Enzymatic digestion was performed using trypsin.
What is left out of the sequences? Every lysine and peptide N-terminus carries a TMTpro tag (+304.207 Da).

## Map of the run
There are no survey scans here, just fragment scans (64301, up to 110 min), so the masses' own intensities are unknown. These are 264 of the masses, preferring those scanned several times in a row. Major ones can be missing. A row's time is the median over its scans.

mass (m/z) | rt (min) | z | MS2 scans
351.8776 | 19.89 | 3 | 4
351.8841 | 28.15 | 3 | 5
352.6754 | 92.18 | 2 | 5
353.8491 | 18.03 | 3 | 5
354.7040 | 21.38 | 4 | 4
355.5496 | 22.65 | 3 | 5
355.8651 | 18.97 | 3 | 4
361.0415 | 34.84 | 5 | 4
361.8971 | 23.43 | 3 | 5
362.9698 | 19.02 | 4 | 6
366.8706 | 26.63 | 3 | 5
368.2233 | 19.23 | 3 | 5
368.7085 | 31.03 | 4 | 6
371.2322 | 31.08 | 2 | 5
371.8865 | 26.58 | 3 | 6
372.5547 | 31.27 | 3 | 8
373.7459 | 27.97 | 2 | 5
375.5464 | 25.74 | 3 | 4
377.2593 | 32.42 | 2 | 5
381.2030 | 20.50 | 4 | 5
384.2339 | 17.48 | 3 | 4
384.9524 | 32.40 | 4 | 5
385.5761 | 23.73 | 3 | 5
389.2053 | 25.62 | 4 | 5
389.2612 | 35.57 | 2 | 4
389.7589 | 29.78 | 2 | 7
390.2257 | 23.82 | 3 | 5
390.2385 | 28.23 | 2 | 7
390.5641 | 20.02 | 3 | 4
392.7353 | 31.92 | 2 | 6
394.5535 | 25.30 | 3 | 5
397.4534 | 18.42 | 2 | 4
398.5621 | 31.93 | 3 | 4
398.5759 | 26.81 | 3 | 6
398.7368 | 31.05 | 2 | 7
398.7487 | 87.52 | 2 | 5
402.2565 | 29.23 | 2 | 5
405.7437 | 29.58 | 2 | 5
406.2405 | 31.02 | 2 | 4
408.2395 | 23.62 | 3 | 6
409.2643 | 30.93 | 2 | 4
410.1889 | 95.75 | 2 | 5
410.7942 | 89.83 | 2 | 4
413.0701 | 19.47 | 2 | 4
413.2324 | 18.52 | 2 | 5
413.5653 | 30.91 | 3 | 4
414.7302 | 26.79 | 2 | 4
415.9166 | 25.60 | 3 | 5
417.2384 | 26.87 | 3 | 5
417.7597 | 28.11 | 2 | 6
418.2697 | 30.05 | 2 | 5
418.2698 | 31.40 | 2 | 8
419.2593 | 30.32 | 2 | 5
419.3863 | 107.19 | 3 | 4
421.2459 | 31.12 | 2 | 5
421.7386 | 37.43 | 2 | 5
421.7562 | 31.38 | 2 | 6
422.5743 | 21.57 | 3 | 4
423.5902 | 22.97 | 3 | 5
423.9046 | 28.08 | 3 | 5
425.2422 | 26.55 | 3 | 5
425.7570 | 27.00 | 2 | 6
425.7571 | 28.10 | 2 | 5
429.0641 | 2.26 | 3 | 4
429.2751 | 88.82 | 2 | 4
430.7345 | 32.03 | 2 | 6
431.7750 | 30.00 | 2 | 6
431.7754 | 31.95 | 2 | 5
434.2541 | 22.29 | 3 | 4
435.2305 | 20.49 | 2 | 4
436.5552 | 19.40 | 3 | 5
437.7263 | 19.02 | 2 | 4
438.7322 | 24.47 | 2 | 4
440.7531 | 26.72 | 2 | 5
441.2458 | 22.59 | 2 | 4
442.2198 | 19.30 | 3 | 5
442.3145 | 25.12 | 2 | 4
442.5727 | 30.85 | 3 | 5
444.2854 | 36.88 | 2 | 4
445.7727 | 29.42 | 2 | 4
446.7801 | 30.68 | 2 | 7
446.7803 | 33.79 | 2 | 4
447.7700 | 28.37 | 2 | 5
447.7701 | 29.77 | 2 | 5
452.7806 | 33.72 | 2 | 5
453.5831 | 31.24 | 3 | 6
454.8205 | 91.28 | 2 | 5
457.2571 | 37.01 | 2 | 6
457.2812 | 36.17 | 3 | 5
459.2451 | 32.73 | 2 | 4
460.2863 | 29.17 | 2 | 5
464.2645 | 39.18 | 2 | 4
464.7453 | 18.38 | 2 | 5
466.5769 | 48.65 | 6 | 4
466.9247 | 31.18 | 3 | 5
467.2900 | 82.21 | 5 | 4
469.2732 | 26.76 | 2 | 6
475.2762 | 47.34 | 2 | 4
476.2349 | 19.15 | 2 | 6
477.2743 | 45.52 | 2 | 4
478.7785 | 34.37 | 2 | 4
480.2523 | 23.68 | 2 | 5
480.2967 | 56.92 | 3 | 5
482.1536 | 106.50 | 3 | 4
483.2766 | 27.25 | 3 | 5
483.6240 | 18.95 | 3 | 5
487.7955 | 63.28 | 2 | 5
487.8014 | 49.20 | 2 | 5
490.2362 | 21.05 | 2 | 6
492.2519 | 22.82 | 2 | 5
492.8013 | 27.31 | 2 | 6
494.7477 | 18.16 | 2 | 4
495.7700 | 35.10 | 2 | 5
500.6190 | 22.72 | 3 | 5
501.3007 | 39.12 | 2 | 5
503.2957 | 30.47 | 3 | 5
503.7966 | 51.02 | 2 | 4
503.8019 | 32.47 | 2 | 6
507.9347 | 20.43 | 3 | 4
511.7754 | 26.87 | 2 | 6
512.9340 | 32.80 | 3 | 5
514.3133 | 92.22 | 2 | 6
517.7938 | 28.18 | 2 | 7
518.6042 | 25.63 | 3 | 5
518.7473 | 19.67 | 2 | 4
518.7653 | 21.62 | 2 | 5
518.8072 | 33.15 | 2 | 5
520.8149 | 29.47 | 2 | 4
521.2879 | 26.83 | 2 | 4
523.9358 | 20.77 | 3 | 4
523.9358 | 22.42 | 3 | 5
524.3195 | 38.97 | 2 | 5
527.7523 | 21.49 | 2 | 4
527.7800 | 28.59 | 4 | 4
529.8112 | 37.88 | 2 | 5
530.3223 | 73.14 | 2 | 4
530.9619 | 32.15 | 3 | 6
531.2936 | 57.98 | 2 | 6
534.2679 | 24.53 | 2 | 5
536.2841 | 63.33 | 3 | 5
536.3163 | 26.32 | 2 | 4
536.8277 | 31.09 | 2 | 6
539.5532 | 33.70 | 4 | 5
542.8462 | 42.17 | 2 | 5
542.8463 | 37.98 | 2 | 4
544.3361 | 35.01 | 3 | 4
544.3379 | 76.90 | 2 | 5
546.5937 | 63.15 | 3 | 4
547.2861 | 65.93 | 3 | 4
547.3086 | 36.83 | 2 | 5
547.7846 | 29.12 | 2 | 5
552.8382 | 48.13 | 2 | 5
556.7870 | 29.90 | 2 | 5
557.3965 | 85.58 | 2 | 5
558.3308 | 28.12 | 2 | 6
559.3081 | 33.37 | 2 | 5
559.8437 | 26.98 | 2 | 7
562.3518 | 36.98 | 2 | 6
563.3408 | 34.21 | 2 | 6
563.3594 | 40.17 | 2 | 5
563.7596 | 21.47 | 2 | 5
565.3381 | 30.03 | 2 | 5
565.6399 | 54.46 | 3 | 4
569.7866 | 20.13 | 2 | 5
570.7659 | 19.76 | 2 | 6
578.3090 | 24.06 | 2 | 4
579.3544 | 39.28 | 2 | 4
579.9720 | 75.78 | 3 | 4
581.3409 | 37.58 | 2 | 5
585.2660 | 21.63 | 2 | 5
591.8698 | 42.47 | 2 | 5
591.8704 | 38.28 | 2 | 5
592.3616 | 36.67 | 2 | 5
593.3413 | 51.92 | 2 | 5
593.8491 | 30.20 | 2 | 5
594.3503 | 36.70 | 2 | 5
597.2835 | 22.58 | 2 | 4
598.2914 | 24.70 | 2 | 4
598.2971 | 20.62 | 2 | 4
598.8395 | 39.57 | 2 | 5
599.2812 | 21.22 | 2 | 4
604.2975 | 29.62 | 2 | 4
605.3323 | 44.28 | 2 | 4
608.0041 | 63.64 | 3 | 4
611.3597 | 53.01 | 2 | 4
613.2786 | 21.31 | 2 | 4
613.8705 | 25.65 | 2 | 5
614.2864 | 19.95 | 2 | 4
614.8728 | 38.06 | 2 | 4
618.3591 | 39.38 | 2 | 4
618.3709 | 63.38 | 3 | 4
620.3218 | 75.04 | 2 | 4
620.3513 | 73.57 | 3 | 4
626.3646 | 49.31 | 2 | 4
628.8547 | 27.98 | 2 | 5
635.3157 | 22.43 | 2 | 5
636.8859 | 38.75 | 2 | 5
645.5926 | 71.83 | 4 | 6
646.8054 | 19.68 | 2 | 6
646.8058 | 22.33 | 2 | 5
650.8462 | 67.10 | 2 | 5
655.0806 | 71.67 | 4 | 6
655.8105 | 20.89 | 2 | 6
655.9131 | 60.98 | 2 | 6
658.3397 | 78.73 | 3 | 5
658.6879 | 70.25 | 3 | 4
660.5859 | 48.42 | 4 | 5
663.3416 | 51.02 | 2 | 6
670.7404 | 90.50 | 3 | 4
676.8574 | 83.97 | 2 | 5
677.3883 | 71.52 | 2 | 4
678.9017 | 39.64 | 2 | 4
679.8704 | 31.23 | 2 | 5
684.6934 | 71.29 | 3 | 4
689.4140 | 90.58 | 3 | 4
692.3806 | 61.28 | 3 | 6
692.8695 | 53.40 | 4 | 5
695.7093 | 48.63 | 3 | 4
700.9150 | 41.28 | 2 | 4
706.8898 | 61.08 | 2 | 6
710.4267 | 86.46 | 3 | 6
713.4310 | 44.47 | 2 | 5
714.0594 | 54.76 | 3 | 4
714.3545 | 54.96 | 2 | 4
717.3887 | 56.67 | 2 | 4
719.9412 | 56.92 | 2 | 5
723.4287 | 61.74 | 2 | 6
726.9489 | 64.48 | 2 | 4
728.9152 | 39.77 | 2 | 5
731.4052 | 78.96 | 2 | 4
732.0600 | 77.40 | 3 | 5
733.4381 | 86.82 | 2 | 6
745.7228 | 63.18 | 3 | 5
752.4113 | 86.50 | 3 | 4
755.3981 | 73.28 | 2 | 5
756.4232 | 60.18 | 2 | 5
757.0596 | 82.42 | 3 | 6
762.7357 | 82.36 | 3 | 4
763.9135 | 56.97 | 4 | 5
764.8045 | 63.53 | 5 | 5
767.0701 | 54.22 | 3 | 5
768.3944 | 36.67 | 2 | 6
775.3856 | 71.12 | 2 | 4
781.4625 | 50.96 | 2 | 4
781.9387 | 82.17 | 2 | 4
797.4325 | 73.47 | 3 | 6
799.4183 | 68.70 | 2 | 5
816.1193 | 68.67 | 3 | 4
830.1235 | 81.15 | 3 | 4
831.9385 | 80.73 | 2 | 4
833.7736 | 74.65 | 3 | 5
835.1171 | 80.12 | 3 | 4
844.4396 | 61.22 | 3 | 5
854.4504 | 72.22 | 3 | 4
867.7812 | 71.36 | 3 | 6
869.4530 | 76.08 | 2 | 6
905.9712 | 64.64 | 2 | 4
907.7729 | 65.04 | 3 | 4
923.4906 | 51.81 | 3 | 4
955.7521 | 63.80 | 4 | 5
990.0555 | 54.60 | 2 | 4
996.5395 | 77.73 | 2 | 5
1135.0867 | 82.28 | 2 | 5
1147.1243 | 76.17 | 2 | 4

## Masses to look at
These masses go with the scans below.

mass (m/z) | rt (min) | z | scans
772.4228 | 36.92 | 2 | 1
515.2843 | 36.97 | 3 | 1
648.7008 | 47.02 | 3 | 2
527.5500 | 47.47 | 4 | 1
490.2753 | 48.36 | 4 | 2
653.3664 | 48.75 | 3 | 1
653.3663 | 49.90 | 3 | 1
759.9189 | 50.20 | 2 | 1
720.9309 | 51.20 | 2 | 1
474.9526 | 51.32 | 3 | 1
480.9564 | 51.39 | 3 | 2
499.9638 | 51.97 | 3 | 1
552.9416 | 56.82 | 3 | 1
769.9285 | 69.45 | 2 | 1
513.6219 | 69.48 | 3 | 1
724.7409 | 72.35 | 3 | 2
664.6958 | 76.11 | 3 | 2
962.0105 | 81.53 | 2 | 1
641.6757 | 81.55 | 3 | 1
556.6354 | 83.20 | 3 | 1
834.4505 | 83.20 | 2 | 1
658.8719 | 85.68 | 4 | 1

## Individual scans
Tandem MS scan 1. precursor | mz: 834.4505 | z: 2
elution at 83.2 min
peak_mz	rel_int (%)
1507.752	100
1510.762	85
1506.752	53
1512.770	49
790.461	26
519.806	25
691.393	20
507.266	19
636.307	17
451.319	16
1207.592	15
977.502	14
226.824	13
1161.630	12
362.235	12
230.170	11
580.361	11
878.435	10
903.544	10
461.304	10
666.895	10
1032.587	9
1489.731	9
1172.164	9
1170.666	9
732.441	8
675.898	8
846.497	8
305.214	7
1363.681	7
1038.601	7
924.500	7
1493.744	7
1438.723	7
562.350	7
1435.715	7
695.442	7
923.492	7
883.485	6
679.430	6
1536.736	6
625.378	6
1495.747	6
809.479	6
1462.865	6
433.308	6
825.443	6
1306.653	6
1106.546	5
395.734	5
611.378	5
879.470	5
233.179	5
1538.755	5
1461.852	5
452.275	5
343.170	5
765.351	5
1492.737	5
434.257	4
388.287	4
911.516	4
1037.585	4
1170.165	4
Candidate sequences:
* GVTEVLEEFNAR (prob. 99%)
Labelled peaks:
790.461 → b5
691.393 → b4
507.266 → y4
636.307 → y5
1207.592 → y10
977.502 → y8
1161.630 → b8
362.235 → b1
878.435 → y7
903.544 → b6
461.304 → b2
1032.587 → b7
305.214 → tag ion
562.350 → b3
433.308 → a2
825.443 → p-H2O²⁺
1306.653 → y11
1106.546 → y9
343.170 → y3-NH3
765.351 → y6
Likely co-fragmented peptide: EGKDPLTLIDEVEK (3+), giving y1 451.319, y2 580.361, y3 679.430, y5 923.492, b4 1038.601, b8 1462.865

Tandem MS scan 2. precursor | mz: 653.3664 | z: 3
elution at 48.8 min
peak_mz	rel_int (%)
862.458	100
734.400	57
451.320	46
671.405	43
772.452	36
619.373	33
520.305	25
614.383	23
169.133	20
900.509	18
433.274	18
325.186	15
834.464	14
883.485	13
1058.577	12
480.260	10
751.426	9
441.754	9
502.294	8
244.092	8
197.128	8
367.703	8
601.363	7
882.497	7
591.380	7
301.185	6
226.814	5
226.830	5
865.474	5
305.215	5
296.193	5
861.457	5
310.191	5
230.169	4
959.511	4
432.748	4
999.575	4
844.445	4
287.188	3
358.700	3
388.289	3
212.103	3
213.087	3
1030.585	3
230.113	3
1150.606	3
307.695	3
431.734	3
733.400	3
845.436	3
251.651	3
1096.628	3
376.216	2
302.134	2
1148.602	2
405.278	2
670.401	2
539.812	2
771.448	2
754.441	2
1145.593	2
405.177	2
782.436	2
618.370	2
Candidate sequences:
* QSVDQPVQTGYK (prob. 99%)
Labelled peaks:
862.458 → b5
734.400 → b4
451.320 → y1
671.405 → y3
772.452 → y4
619.373 → b3
520.305 → b2
614.383 → y2
169.133 → internal PV-CO
900.509 → y5
433.274 → b1
325.186 → internal QPV
834.464 → a5
883.485 → y5-NH3
1058.577 → b7
441.754 → y5-H2O²⁺
502.294 → b2-H2O
244.092 → internal DQ
197.128 → internal PV
601.363 → b3-H2O
882.497 → y5-H2O
591.380 → a3
305.215 → tag ion
959.511 → b6
999.575 → y6
844.445 → b5-H2O
212.103 → internal QT-H2O
1030.585 → a7
230.113 → internal QT
307.695 → y2²⁺
845.436 → b5-NH3
1096.628 → y7
302.134 → internal SVD
405.278 → a1
539.812 → y7-H2O²⁺
754.441 → y4-H2O

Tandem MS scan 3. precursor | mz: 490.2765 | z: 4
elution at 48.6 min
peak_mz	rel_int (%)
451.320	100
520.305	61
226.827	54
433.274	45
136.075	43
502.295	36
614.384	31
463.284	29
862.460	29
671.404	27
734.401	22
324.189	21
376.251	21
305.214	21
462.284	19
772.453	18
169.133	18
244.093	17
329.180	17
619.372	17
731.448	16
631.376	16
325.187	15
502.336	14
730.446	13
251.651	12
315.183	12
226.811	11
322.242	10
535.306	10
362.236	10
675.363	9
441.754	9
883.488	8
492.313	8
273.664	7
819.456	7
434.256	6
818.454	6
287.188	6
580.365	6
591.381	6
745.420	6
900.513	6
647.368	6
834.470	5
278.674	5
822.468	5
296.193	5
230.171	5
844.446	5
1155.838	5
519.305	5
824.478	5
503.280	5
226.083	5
The same neutral mass as scan 2, in a different charge state and at about the same time. Shared peaks include that scan's b3, b4, b5, y1, y2, y3, y4 and y5.
Candidate sequences:
* QSVDQPVQTGYK (prob. 99%)
Labelled peaks:
451.320 → y1
520.305 → b2
433.274 → b1
136.075 → immonium Y
502.295 → b2-H2O
614.384 → y2
862.460 → b5
671.404 → y3
734.401 → b4
305.214 → tag ion
772.453 → y4
244.093 → internal DQ
329.180 → internal VQT
619.372 → b3
325.187 → internal QPV
441.754 → y5-H2O²⁺
883.488 → y5-NH3
492.313 → a2
591.381 → a3
900.513 → y5
834.470 → a5
844.446 → b5-H2O
503.280 → b2-NH3

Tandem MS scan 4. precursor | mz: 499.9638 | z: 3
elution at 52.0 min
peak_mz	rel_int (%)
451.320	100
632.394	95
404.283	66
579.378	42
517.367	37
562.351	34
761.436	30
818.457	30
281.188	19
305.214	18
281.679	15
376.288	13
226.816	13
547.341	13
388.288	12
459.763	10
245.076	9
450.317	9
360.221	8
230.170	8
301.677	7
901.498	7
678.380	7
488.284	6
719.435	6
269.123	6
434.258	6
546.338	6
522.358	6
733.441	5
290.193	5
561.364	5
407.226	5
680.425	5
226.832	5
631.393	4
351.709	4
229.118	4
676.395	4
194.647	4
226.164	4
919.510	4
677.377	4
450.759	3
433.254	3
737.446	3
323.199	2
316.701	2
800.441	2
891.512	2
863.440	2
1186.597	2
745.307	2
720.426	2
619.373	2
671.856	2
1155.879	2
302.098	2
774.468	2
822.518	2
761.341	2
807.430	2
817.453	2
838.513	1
Candidate sequences:
* VLDEGTQK (prob. 99%)
Labelled peaks:
451.320 → y1
632.394 → b3
404.283 → b1
579.378 → y2
517.367 → b2
562.351 → y2-NH3
761.436 → b4
818.457 → b5
305.214 → tag ion
281.679 → y2-NH3²⁺
376.288 → a1
245.076 → internal DE
360.221 → y4-H2O²⁺
901.498 → b6-H2O
719.435 → y4-H2O
733.441 → a4
290.193 → y2²⁺
561.364 → y2-H2O
680.425 → y3
229.118 → internal LD
226.164 → y1²⁺
919.510 → b6
737.446 → y4
800.441 → b5-H2O
891.512 → a6
720.426 → y4-NH3
302.098 → internal DEG

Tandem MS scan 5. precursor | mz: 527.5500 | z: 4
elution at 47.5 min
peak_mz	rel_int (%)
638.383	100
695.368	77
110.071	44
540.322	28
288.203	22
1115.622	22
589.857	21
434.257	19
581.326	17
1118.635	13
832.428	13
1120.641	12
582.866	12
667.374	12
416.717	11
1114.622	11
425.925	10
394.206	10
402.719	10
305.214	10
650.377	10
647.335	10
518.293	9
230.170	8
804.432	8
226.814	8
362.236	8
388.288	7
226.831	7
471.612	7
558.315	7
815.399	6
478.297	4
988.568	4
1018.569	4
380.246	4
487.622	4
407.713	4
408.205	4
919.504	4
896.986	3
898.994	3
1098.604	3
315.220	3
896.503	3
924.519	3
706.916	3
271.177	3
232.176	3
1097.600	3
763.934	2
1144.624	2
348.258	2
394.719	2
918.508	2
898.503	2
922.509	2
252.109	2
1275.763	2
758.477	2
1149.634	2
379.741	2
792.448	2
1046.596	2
Candidate sequences:
* EFNHPVKETELR (prob. 99%)
Labelled peaks:
638.383 → y8²⁺
695.368 → b3
110.071 → immonium H
540.322 → y6²⁺
288.203 → y2
589.857 → y7²⁺
434.257 → b1
581.326 → b2
832.428 → b4
667.374 → a3
416.717 → b4²⁺
425.925 → y8³⁺
305.214 → tag ion
647.335 → y5
518.293 → y4
804.432 → a4
471.612 → y9³⁺
815.399 → b4-NH3
988.568 → internal PVKETE
487.622 → b7³⁺
407.713 → b4-H2O²⁺
408.205 → b4-NH3²⁺
706.916 → y9²⁺
271.177 → y2-NH3
763.934 → y10²⁺
252.109 → internal NH
1275.763 → y8
758.477 → internal PVKE

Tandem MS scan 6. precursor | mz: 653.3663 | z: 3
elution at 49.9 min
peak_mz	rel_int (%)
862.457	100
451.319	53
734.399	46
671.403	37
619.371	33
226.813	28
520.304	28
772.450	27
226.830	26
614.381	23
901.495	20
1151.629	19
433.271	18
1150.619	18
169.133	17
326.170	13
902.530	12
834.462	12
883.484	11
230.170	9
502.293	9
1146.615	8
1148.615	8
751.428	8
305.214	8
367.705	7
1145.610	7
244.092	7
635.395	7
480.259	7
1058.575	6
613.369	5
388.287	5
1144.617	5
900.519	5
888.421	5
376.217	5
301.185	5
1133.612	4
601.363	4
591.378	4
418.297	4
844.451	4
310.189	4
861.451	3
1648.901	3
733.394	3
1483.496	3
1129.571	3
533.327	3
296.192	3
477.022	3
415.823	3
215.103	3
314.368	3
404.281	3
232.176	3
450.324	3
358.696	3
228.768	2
The same neutral mass as scan 3, at another charge. The peaks in common include scan 3's b2, b3, b4, b5, y1, y2, y3 and y4.
Candidate sequences:
* QSVDQPVQTGYK (prob. 99%)
Labelled peaks:
862.457 → b5
451.319 → y1
734.399 → b4
671.403 → y3
619.371 → b3
520.304 → b2
772.450 → y4
614.381 → y2
433.271 → b1
834.462 → a5
883.484 → y5-NH3
502.293 → b2-H2O
305.214 → tag ion
244.092 → internal DQ
1058.575 → b7
601.363 → b3-H2O
591.378 → a3
844.451 → b5-H2O
215.103 → internal VD

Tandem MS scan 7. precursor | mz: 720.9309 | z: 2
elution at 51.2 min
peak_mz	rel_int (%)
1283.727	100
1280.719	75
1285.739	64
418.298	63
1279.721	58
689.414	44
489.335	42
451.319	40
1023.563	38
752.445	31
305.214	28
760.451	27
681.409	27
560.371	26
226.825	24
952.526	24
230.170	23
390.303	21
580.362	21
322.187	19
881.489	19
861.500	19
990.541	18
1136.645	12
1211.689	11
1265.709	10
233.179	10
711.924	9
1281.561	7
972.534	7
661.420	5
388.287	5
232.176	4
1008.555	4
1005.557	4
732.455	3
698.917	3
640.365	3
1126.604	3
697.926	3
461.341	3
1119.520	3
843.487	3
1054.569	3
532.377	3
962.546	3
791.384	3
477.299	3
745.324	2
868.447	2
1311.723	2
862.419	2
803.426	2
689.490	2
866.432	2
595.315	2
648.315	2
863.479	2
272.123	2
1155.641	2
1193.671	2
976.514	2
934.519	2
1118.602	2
Candidate sequences:
* LAAEATEK (prob. 99%)
Labelled peaks:
418.298 → b1
689.414 → b4
489.335 → b2
451.319 → y1
1023.563 → y7
752.445 → y4
305.214 → tag ion
760.451 → b5
681.409 → y3
560.371 → b3
952.526 → y6
390.303 → a1
580.362 → y2
881.489 → y5
861.500 → b6
990.541 → b7
711.924 → p-H2O²⁺
972.534 → b7-H2O
661.420 → a4
1005.557 → y7-H2O
732.455 → a5
461.341 → a2
843.487 → b6-H2O
532.377 → a3
962.546 → a7
863.479 → y5-H2O
272.123 → internal AAE
934.519 → y6-H2O

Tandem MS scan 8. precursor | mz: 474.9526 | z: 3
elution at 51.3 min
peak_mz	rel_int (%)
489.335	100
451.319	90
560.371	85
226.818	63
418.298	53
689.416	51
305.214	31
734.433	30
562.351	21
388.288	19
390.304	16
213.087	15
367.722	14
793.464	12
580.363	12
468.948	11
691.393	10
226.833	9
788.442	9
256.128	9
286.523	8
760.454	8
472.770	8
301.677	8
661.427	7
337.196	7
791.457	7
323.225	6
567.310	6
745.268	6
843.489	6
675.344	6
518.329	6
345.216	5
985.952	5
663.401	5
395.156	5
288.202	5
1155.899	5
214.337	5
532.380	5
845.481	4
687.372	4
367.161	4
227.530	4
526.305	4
Compared with scan 7, the neutral mass is about 18.01 Da lighter. The peaks in common include scan 7's b1, b2, b3, b4, b5, y1 and y2. Shifted by that mass: scan 7's b6 to 843.489, y3 to 663.401, y4 to 734.433.
Candidate sequences:
* LAAEAT[-18.0106]EK (prob. 90%)
Labelled peaks:
489.335 → b2
451.319 → y1
560.371 → b3
418.298 → b1
689.416 → b4
305.214 → tag ion
734.433 → y4
562.351 → y2-H2O
390.304 → a1
213.087 → internal T[-18.0106]E
367.722 → y4²⁺
580.363 → y2
468.948 → p-H2O³⁺
760.454 → b5
843.489 → b6
663.401 → y3
532.380 → a3

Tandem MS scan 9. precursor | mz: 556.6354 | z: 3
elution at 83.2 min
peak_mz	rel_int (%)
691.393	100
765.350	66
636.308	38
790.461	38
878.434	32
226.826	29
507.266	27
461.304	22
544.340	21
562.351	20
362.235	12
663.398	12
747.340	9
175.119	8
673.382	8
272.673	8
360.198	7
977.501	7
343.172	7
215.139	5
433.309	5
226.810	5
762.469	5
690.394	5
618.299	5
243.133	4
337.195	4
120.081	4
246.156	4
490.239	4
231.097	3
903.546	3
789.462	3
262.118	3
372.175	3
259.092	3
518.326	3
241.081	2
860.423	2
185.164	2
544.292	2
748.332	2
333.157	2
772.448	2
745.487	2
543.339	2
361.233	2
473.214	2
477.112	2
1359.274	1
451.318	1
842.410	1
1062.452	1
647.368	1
Same neutral mass as scan 1, at another charge and at about the same time. Shared peaks include scan 1's b4, b5, b6, y4, y5, y6, y7 and y8.
Candidate sequences:
* GVTEVLEEFNAR (prob. 99%)
Labelled peaks:
691.393 → b4
765.350 → y6
636.308 → y5
790.461 → b5
878.434 → y7
507.266 → y4
461.304 → b2
544.340 → b3-H2O
562.351 → b3
362.235 → b1
663.398 → a4
747.340 → y6-H2O
175.119 → y1
673.382 → b4-H2O
360.198 → y3
977.501 → y8
343.172 → y3-NH3
215.139 → internal LE-CO
433.309 → a2
762.469 → a5
618.299 → y5-H2O
243.133 → internal LE
120.081 → immonium F
246.156 → y2
490.239 → y4-NH3
231.097 → internal TE
903.546 → b6
262.118 → internal FN
372.175 → internal LEE
259.092 → internal EE
241.081 → internal EE-H2O
860.423 → y7-H2O
748.332 → y6-NH3
333.157 → internal FNA
772.448 → b5-H2O

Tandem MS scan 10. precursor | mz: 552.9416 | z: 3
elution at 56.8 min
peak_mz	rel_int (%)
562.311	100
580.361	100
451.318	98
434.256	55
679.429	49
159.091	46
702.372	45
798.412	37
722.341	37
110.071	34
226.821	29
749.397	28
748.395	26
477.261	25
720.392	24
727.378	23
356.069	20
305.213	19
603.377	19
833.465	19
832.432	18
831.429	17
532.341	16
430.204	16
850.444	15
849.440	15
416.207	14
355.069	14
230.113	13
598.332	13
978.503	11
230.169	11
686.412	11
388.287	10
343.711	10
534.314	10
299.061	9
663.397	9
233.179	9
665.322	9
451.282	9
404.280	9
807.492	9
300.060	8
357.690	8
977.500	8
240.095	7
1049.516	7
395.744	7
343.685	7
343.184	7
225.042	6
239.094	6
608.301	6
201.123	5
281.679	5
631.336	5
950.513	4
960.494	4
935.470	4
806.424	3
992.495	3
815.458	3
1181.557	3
Candidate sequences:
* GDMGGHAEYFLR (prob. 99%)
Labelled peaks:
798.412 → y6
722.341 → b5
110.071 → immonium H
477.261 → b2
727.378 → y5
305.213 → tag ion
430.204 → b6²⁺
598.332 → y4
665.322 → b4
1049.516 → y9
608.301 → b3
935.470 → y7
992.495 → y8

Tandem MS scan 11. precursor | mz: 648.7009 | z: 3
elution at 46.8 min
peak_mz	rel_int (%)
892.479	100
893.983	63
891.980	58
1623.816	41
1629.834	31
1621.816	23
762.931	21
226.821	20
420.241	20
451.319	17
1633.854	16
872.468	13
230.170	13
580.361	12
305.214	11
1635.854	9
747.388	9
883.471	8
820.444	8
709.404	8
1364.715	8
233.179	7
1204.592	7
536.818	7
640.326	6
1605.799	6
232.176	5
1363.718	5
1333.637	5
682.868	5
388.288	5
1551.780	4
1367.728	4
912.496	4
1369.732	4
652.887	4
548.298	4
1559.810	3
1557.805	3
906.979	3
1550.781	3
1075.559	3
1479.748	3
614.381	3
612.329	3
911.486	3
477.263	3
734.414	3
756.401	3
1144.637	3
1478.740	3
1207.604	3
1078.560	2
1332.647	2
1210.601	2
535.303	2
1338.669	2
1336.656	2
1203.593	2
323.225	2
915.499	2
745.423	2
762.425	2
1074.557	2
Candidate sequences:
* DGYKYEEK (prob. 99%)
Labelled peaks:
762.931 → y7²⁺
420.241 → b1
451.319 → y1
872.468 → y4
580.361 → y2
305.214 → tag ion
747.388 → b7²⁺
709.404 → y3
536.818 → b4²⁺
640.326 → b3
682.868 → b6²⁺
652.887 → y5²⁺
612.329 → a3
477.263 → b2
734.414 → y6²⁺

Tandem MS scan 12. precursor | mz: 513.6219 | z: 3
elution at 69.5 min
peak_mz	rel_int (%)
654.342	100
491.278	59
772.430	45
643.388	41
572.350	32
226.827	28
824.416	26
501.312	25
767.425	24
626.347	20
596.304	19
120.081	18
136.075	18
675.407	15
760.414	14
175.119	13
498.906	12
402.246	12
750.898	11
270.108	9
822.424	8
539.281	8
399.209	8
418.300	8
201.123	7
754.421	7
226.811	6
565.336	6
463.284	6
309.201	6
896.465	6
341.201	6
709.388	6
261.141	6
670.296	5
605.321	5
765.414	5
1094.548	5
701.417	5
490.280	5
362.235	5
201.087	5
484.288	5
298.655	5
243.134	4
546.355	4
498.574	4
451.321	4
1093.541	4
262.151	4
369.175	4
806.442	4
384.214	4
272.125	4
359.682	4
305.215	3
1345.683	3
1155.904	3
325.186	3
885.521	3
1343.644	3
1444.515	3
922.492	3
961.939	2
Candidate sequences:
* GEYIEAAVNLR (prob. 99%)
Labelled peaks:
654.342 → b3
491.278 → b2
772.430 → y7
643.388 → y6
572.350 → y5
501.312 → y4
767.425 → b4
626.347 → a3
136.075 → immonium Y
175.119 → y1
402.246 → y3
754.421 → y7-H2O
463.284 → a2
896.465 → b5
362.235 → b1
201.087 → internal EA
484.288 → y4-NH3
243.134 → internal IE
272.125 → internal EAA
305.215 → tag ion
885.521 → y8

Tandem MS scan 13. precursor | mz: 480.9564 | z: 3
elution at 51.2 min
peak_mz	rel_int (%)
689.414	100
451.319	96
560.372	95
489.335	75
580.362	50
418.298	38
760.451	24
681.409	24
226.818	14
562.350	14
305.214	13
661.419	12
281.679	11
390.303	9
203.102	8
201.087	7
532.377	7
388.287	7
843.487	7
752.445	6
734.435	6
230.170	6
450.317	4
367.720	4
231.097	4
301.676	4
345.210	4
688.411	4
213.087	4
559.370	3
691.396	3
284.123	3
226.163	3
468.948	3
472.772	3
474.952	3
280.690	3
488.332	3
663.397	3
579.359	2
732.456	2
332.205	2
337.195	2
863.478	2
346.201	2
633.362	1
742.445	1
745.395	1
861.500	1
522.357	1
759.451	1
The same neutral mass as scan 7, at another charge and at about the same time. The peaks in common include that scan's b3, b4, b5, b6, y1, y2, y3 and y4.
Candidate sequences:
* LAAEATEK (prob. 99%)
Labelled peaks:
689.414 → b4
451.319 → y1
560.372 → b3
489.335 → b2
580.362 → y2
418.298 → b1
760.451 → b5
681.409 → y3
562.350 → y2-H2O
305.214 → tag ion
661.419 → a4
281.679 → y2-H2O²⁺
390.303 → a1
203.102 → internal TE-CO
201.087 → internal AE
532.377 → a3
843.487 → b6-H2O
752.445 → y4
734.435 → y4-H2O
367.720 → y4-H2O²⁺
231.097 → internal TE
213.087 → internal TE-H2O
226.163 → y1²⁺
474.952 → p-H2O³⁺
663.397 → y3-H2O
732.456 → a5
332.205 → y3-H2O²⁺
863.478 → y5-H2O
742.445 → b5-H2O
861.500 → b6

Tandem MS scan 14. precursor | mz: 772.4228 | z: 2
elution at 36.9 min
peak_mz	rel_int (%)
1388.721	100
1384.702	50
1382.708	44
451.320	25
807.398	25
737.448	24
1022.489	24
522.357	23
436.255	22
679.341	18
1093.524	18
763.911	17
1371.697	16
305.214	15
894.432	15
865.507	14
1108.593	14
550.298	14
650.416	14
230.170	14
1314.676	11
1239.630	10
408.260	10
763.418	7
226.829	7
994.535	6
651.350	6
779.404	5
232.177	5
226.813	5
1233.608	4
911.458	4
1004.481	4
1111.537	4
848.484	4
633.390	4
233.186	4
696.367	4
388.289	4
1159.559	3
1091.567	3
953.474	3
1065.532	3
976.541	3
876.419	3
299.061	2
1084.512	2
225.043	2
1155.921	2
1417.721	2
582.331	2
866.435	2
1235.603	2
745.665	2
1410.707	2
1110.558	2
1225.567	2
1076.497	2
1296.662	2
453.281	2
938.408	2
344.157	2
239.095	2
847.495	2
Candidate sequences:
* MNEQSQAK (prob. 99%)
Labelled peaks:
451.320 → y1
807.398 → b4
737.448 → y4
1022.489 → b6
522.357 → y2
436.255 → b1
679.341 → b3
1093.524 → b7
763.911 → p-NH3²⁺
305.214 → tag ion
894.432 → b5
865.507 → y5
1108.593 → y7
550.298 → b2
650.416 → y3
408.260 → a1
763.418 → p-H2O²⁺
651.350 → a3
779.404 → a4
1004.481 → b6-H2O
848.484 → y5-NH3
633.390 → y3-NH3
1091.567 → y7-NH3
1065.532 → a7
976.541 → y6-H2O
876.419 → b5-H2O
866.435 → a5
1076.497 → b7-NH3
344.157 → internal QSQ
847.495 → y5-H2O

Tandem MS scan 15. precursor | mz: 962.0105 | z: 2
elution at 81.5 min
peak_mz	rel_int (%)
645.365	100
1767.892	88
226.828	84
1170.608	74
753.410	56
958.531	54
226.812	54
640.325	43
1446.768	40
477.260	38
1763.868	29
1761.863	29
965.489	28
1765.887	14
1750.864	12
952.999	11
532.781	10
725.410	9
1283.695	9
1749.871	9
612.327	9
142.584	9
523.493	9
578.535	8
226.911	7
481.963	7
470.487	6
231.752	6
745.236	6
Candidate sequences:
* GDYLPDVVDATAGLGR (prob. 90%)
Labelled peaks:
645.365 → y7
1170.608 → y12
753.410 → b4
958.531 → y10
640.325 → b3
1446.768 → y14
477.260 → b2
965.489 → b6
952.999 → p-H2O²⁺
725.410 → a4
1283.695 → y13
612.327 → a3

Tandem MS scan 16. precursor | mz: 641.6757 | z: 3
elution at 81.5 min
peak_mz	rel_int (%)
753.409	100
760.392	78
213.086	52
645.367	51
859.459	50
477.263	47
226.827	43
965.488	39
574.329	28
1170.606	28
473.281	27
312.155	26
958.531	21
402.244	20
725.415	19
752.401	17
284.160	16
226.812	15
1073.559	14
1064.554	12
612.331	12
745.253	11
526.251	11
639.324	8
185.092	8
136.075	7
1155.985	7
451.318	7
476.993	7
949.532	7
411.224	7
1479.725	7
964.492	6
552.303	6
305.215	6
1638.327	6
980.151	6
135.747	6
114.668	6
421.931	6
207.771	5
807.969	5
The same neutral mass as scan 15, in a different charge state and at about the same time. Shared peaks include scan 15's b2, b4, b6, y7, y10 and y12.
Candidate sequences:
* GDYLPDVVDATAGLGR (prob. 99%)
Labelled peaks:
753.409 → b4
760.392 → y8
213.086 → internal PD
645.367 → y7
859.459 → y9
477.263 → b2
965.488 → b6
574.329 → y6
1170.606 → y12
473.281 → y5
312.155 → internal PDV
958.531 → y10
402.244 → y4
725.415 → a4
1073.559 → y11
1064.554 → b7
612.331 → a3
526.251 → internal PDVVD
185.092 → internal PD-CO
136.075 → immonium Y
411.224 → internal PDVV
305.215 → tag ion

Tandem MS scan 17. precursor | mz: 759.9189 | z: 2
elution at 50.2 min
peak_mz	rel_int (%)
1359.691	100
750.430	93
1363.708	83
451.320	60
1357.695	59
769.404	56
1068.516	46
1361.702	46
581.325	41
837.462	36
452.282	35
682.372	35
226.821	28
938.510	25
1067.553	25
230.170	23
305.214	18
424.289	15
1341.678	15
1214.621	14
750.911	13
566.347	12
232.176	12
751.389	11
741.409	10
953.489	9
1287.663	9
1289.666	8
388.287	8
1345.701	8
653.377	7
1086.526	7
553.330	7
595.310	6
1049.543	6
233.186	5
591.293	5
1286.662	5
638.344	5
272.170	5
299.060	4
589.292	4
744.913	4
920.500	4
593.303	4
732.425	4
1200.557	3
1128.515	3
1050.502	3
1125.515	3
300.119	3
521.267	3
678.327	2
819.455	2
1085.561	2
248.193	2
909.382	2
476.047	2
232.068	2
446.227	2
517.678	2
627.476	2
Candidate sequences:
* FETSPSDK (prob. 99%)
Labelled peaks:
750.430 → y4
451.320 → y1
769.404 → b4
1068.516 → b7
581.325 → b2
837.462 → y5
452.282 → b1
682.372 → b3
938.510 → y6
1067.553 → y7
305.214 → tag ion
424.289 → a1
750.911 → p-H2O²⁺
566.347 → y2
751.389 → b4-H2O
741.409 → a4
953.489 → b6
653.377 → y3
553.330 → a2
1049.543 → y7-H2O
920.500 → y6-H2O
732.425 → y4-H2O
1050.502 → b7-H2O
300.119 → internal PSD
819.455 → y5-H2O

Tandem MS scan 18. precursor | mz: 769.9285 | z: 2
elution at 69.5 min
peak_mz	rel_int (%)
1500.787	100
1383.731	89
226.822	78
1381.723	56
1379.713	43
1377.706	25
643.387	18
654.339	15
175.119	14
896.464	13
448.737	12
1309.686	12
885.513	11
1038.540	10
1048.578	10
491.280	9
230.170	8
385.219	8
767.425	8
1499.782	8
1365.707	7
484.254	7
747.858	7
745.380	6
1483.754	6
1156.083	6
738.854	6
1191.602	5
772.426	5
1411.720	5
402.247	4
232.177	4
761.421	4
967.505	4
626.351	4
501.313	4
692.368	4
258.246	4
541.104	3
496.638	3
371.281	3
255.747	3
Same neutral mass as scan 12, in a different charge state and at about the same time. Recurring here: scan 12's b4, b5, y1, y3, y4, y6, y7 and y8.
Candidate sequences:
* GEYIEAAVNLR (prob. 99%)
Labelled peaks:
643.387 → y6
654.339 → b3
175.119 → y1
896.464 → b5
885.513 → y8
1038.540 → b7
1048.578 → y9
491.280 → b2
385.219 → y3-NH3
767.425 → b4
772.426 → y7
402.247 → y3
761.421 → p-NH3²⁺
967.505 → b6
626.351 → a3
501.313 → y4

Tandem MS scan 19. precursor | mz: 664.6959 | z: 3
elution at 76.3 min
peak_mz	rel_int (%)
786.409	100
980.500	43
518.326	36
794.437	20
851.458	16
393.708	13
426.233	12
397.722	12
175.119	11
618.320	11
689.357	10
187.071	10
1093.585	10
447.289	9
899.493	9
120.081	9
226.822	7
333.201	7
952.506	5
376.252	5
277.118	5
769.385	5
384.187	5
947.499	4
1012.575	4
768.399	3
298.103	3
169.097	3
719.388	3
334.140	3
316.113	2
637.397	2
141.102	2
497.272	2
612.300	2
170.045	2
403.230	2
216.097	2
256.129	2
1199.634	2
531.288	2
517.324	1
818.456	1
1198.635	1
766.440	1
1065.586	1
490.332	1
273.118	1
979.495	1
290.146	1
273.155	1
Candidate sequences:
* AAAFEGELIPASQIDR (prob. 99%)
Labelled peaks:
786.409 → y7
980.500 → b7
518.326 → b3
794.437 → b5
851.458 → b6
393.708 → y7²⁺
175.119 → y1
618.320 → y5
689.357 → y6
187.071 → internal EG
1093.585 → b8
447.289 → b2
899.493 → y8
120.081 → immonium F
952.506 → a7
376.252 → b1
277.118 → internal FE
769.385 → y7-NH3
384.187 → internal PASQ
1012.575 → y9
768.399 → y7-H2O
298.103 → internal EGE-H2O
169.097 → internal PA
334.140 → internal FEG
316.113 → internal EGE
141.102 → internal PA-CO
497.272 → internal PASQI
612.300 → internal PASQID
403.230 → y3
216.097 → internal SQ
256.129 → internal PAS
1199.634 → y11+i
531.288 → y4
1198.635 → y11
766.440 → a5
1065.586 → a8
490.332 → a3
273.118 → y2-NH3
290.146 → y2

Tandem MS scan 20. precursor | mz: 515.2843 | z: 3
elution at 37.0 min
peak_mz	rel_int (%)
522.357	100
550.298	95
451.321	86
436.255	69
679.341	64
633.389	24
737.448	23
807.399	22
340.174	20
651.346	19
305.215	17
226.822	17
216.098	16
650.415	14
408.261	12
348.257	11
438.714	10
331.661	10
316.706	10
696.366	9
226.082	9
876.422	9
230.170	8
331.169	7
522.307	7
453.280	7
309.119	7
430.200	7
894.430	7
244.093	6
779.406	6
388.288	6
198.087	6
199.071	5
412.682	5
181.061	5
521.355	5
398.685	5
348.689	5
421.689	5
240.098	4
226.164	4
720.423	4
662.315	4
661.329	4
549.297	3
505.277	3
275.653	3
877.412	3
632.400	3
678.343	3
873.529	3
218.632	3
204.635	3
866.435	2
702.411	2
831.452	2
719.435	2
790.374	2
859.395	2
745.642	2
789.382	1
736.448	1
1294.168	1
Same neutral mass as scan 14, at another charge and at about the same time. Shared peaks include that scan's b2, b3, b4, b5, y1, y2, y3 and y4.
Candidate sequences:
* MNEQSQAK (prob. 99%)
Labelled peaks:
522.357 → y2
550.298 → b2
451.321 → y1
436.255 → b1
679.341 → b3
633.389 → y3-NH3
737.448 → y4
807.399 → b4
651.346 → a3
305.215 → tag ion
216.098 → internal QS
650.415 → y3
408.261 → a1
226.082 → internal NE-H2O
876.422 → b5-H2O
522.307 → a2
894.430 → b5
244.093 → internal NE
779.406 → a4
198.087 → internal QS-H2O
226.164 → y1²⁺
720.423 → y4-NH3
662.315 → b3-NH3
661.329 → b3-H2O
877.412 → b5-NH3
866.435 → a5
719.435 → y4-H2O
790.374 → b4-NH3
789.382 → b4-H2O

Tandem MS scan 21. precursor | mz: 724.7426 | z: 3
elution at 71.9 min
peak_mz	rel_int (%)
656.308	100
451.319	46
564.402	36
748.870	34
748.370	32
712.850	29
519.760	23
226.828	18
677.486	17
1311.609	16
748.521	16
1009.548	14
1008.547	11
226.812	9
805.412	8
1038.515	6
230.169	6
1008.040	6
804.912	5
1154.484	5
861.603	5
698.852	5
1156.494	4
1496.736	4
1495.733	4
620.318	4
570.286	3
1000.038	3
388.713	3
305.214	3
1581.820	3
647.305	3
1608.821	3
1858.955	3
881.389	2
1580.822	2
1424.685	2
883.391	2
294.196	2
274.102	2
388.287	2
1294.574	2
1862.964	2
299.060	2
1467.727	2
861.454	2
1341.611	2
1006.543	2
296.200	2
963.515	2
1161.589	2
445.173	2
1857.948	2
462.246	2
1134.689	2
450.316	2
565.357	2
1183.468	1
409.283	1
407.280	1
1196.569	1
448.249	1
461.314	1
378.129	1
Candidate sequences:
* RGEEFDTGDIALIK (prob. 99%)
Labelled peaks:
656.308 → b9²⁺
451.319 → y1
564.402 → y2
748.870 → b11²⁺+i
748.370 → b11²⁺
712.850 → b10²⁺
519.760 → b6²⁺
677.486 → y3
1311.609 → b9
748.521 → y4
805.412 → b12²⁺+i
1038.515 → b6
804.912 → b12²⁺
861.603 → y5
1496.736 → b11+i
1495.733 → b11
570.286 → b7²⁺
388.713 → b4²⁺
305.214 → tag ion
1581.820 → a12+i
647.305 → b9-H2O²⁺
1608.821 → b12
1580.822 → a12
1424.685 → b10
274.102 → internal DTG
1294.574 → b9-NH3
1467.727 → a11
861.454 → b13²⁺
462.246 → b5²⁺
461.314 → b1

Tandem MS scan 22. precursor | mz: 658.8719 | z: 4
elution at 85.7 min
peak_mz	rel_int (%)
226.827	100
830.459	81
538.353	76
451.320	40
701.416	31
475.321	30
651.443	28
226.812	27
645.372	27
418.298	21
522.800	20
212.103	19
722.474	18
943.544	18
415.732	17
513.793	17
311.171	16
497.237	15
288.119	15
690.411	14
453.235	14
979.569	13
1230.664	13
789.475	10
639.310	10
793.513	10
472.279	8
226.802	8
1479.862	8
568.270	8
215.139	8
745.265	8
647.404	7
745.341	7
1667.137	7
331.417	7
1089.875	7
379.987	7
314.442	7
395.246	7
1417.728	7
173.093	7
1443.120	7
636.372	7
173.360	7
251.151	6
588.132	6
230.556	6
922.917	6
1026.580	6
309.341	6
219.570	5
Candidate sequences:
* LGPEEITADIPNVGEAALSK (prob. 99%)
Labelled peaks:
830.459 → b5
538.353 → y2
451.320 → y1
701.416 → b4
475.321 → b2
651.443 → y3
645.372 → y10²⁺
418.298 → b1
212.103 → internal PN
722.474 → y4
943.544 → b6
311.171 → internal PNV
497.237 → internal PNVGE
288.119 → internal TAD
979.569 → y7
1230.664 → b9
793.513 → y5
568.270 → internal PNVGEA
215.139 → internal IT
173.093 → internal TA
636.372 → y10-H2O²⁺
1026.580 → b7-H2O

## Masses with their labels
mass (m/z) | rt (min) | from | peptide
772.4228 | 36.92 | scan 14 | MNEQSQAK
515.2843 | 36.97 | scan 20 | MNEQSQAK
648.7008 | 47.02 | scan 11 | DGYKYEEK
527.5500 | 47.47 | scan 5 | EFNHPVKETELR
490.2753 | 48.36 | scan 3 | QSVDQPVQTGYK
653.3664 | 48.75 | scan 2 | QSVDQPVQTGYK
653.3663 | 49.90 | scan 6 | QSVDQPVQTGYK
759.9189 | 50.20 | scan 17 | FETSPSDK
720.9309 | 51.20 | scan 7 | LAAEATEK
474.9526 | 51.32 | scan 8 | LAAEAT[-18.0106]EK
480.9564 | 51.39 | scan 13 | LAAEATEK
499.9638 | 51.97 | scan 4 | VLDEGTQK
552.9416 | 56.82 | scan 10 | GDMGGHAEYFLR
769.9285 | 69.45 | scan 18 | GEYIEAAVNLR
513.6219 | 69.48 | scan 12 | GEYIEAAVNLR
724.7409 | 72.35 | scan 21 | RGEEFDTGDIALIK
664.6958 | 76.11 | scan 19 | AAAFEGELIPASQIDR
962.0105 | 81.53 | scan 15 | GDYLPDVVDATAGLGR
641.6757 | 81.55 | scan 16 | GDYLPDVVDATAGLGR
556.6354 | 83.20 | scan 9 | GVTEVLEEFNAR
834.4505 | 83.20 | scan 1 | GVTEVLEEFNAR
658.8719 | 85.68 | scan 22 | LGPEEITADIPNVGEAALSK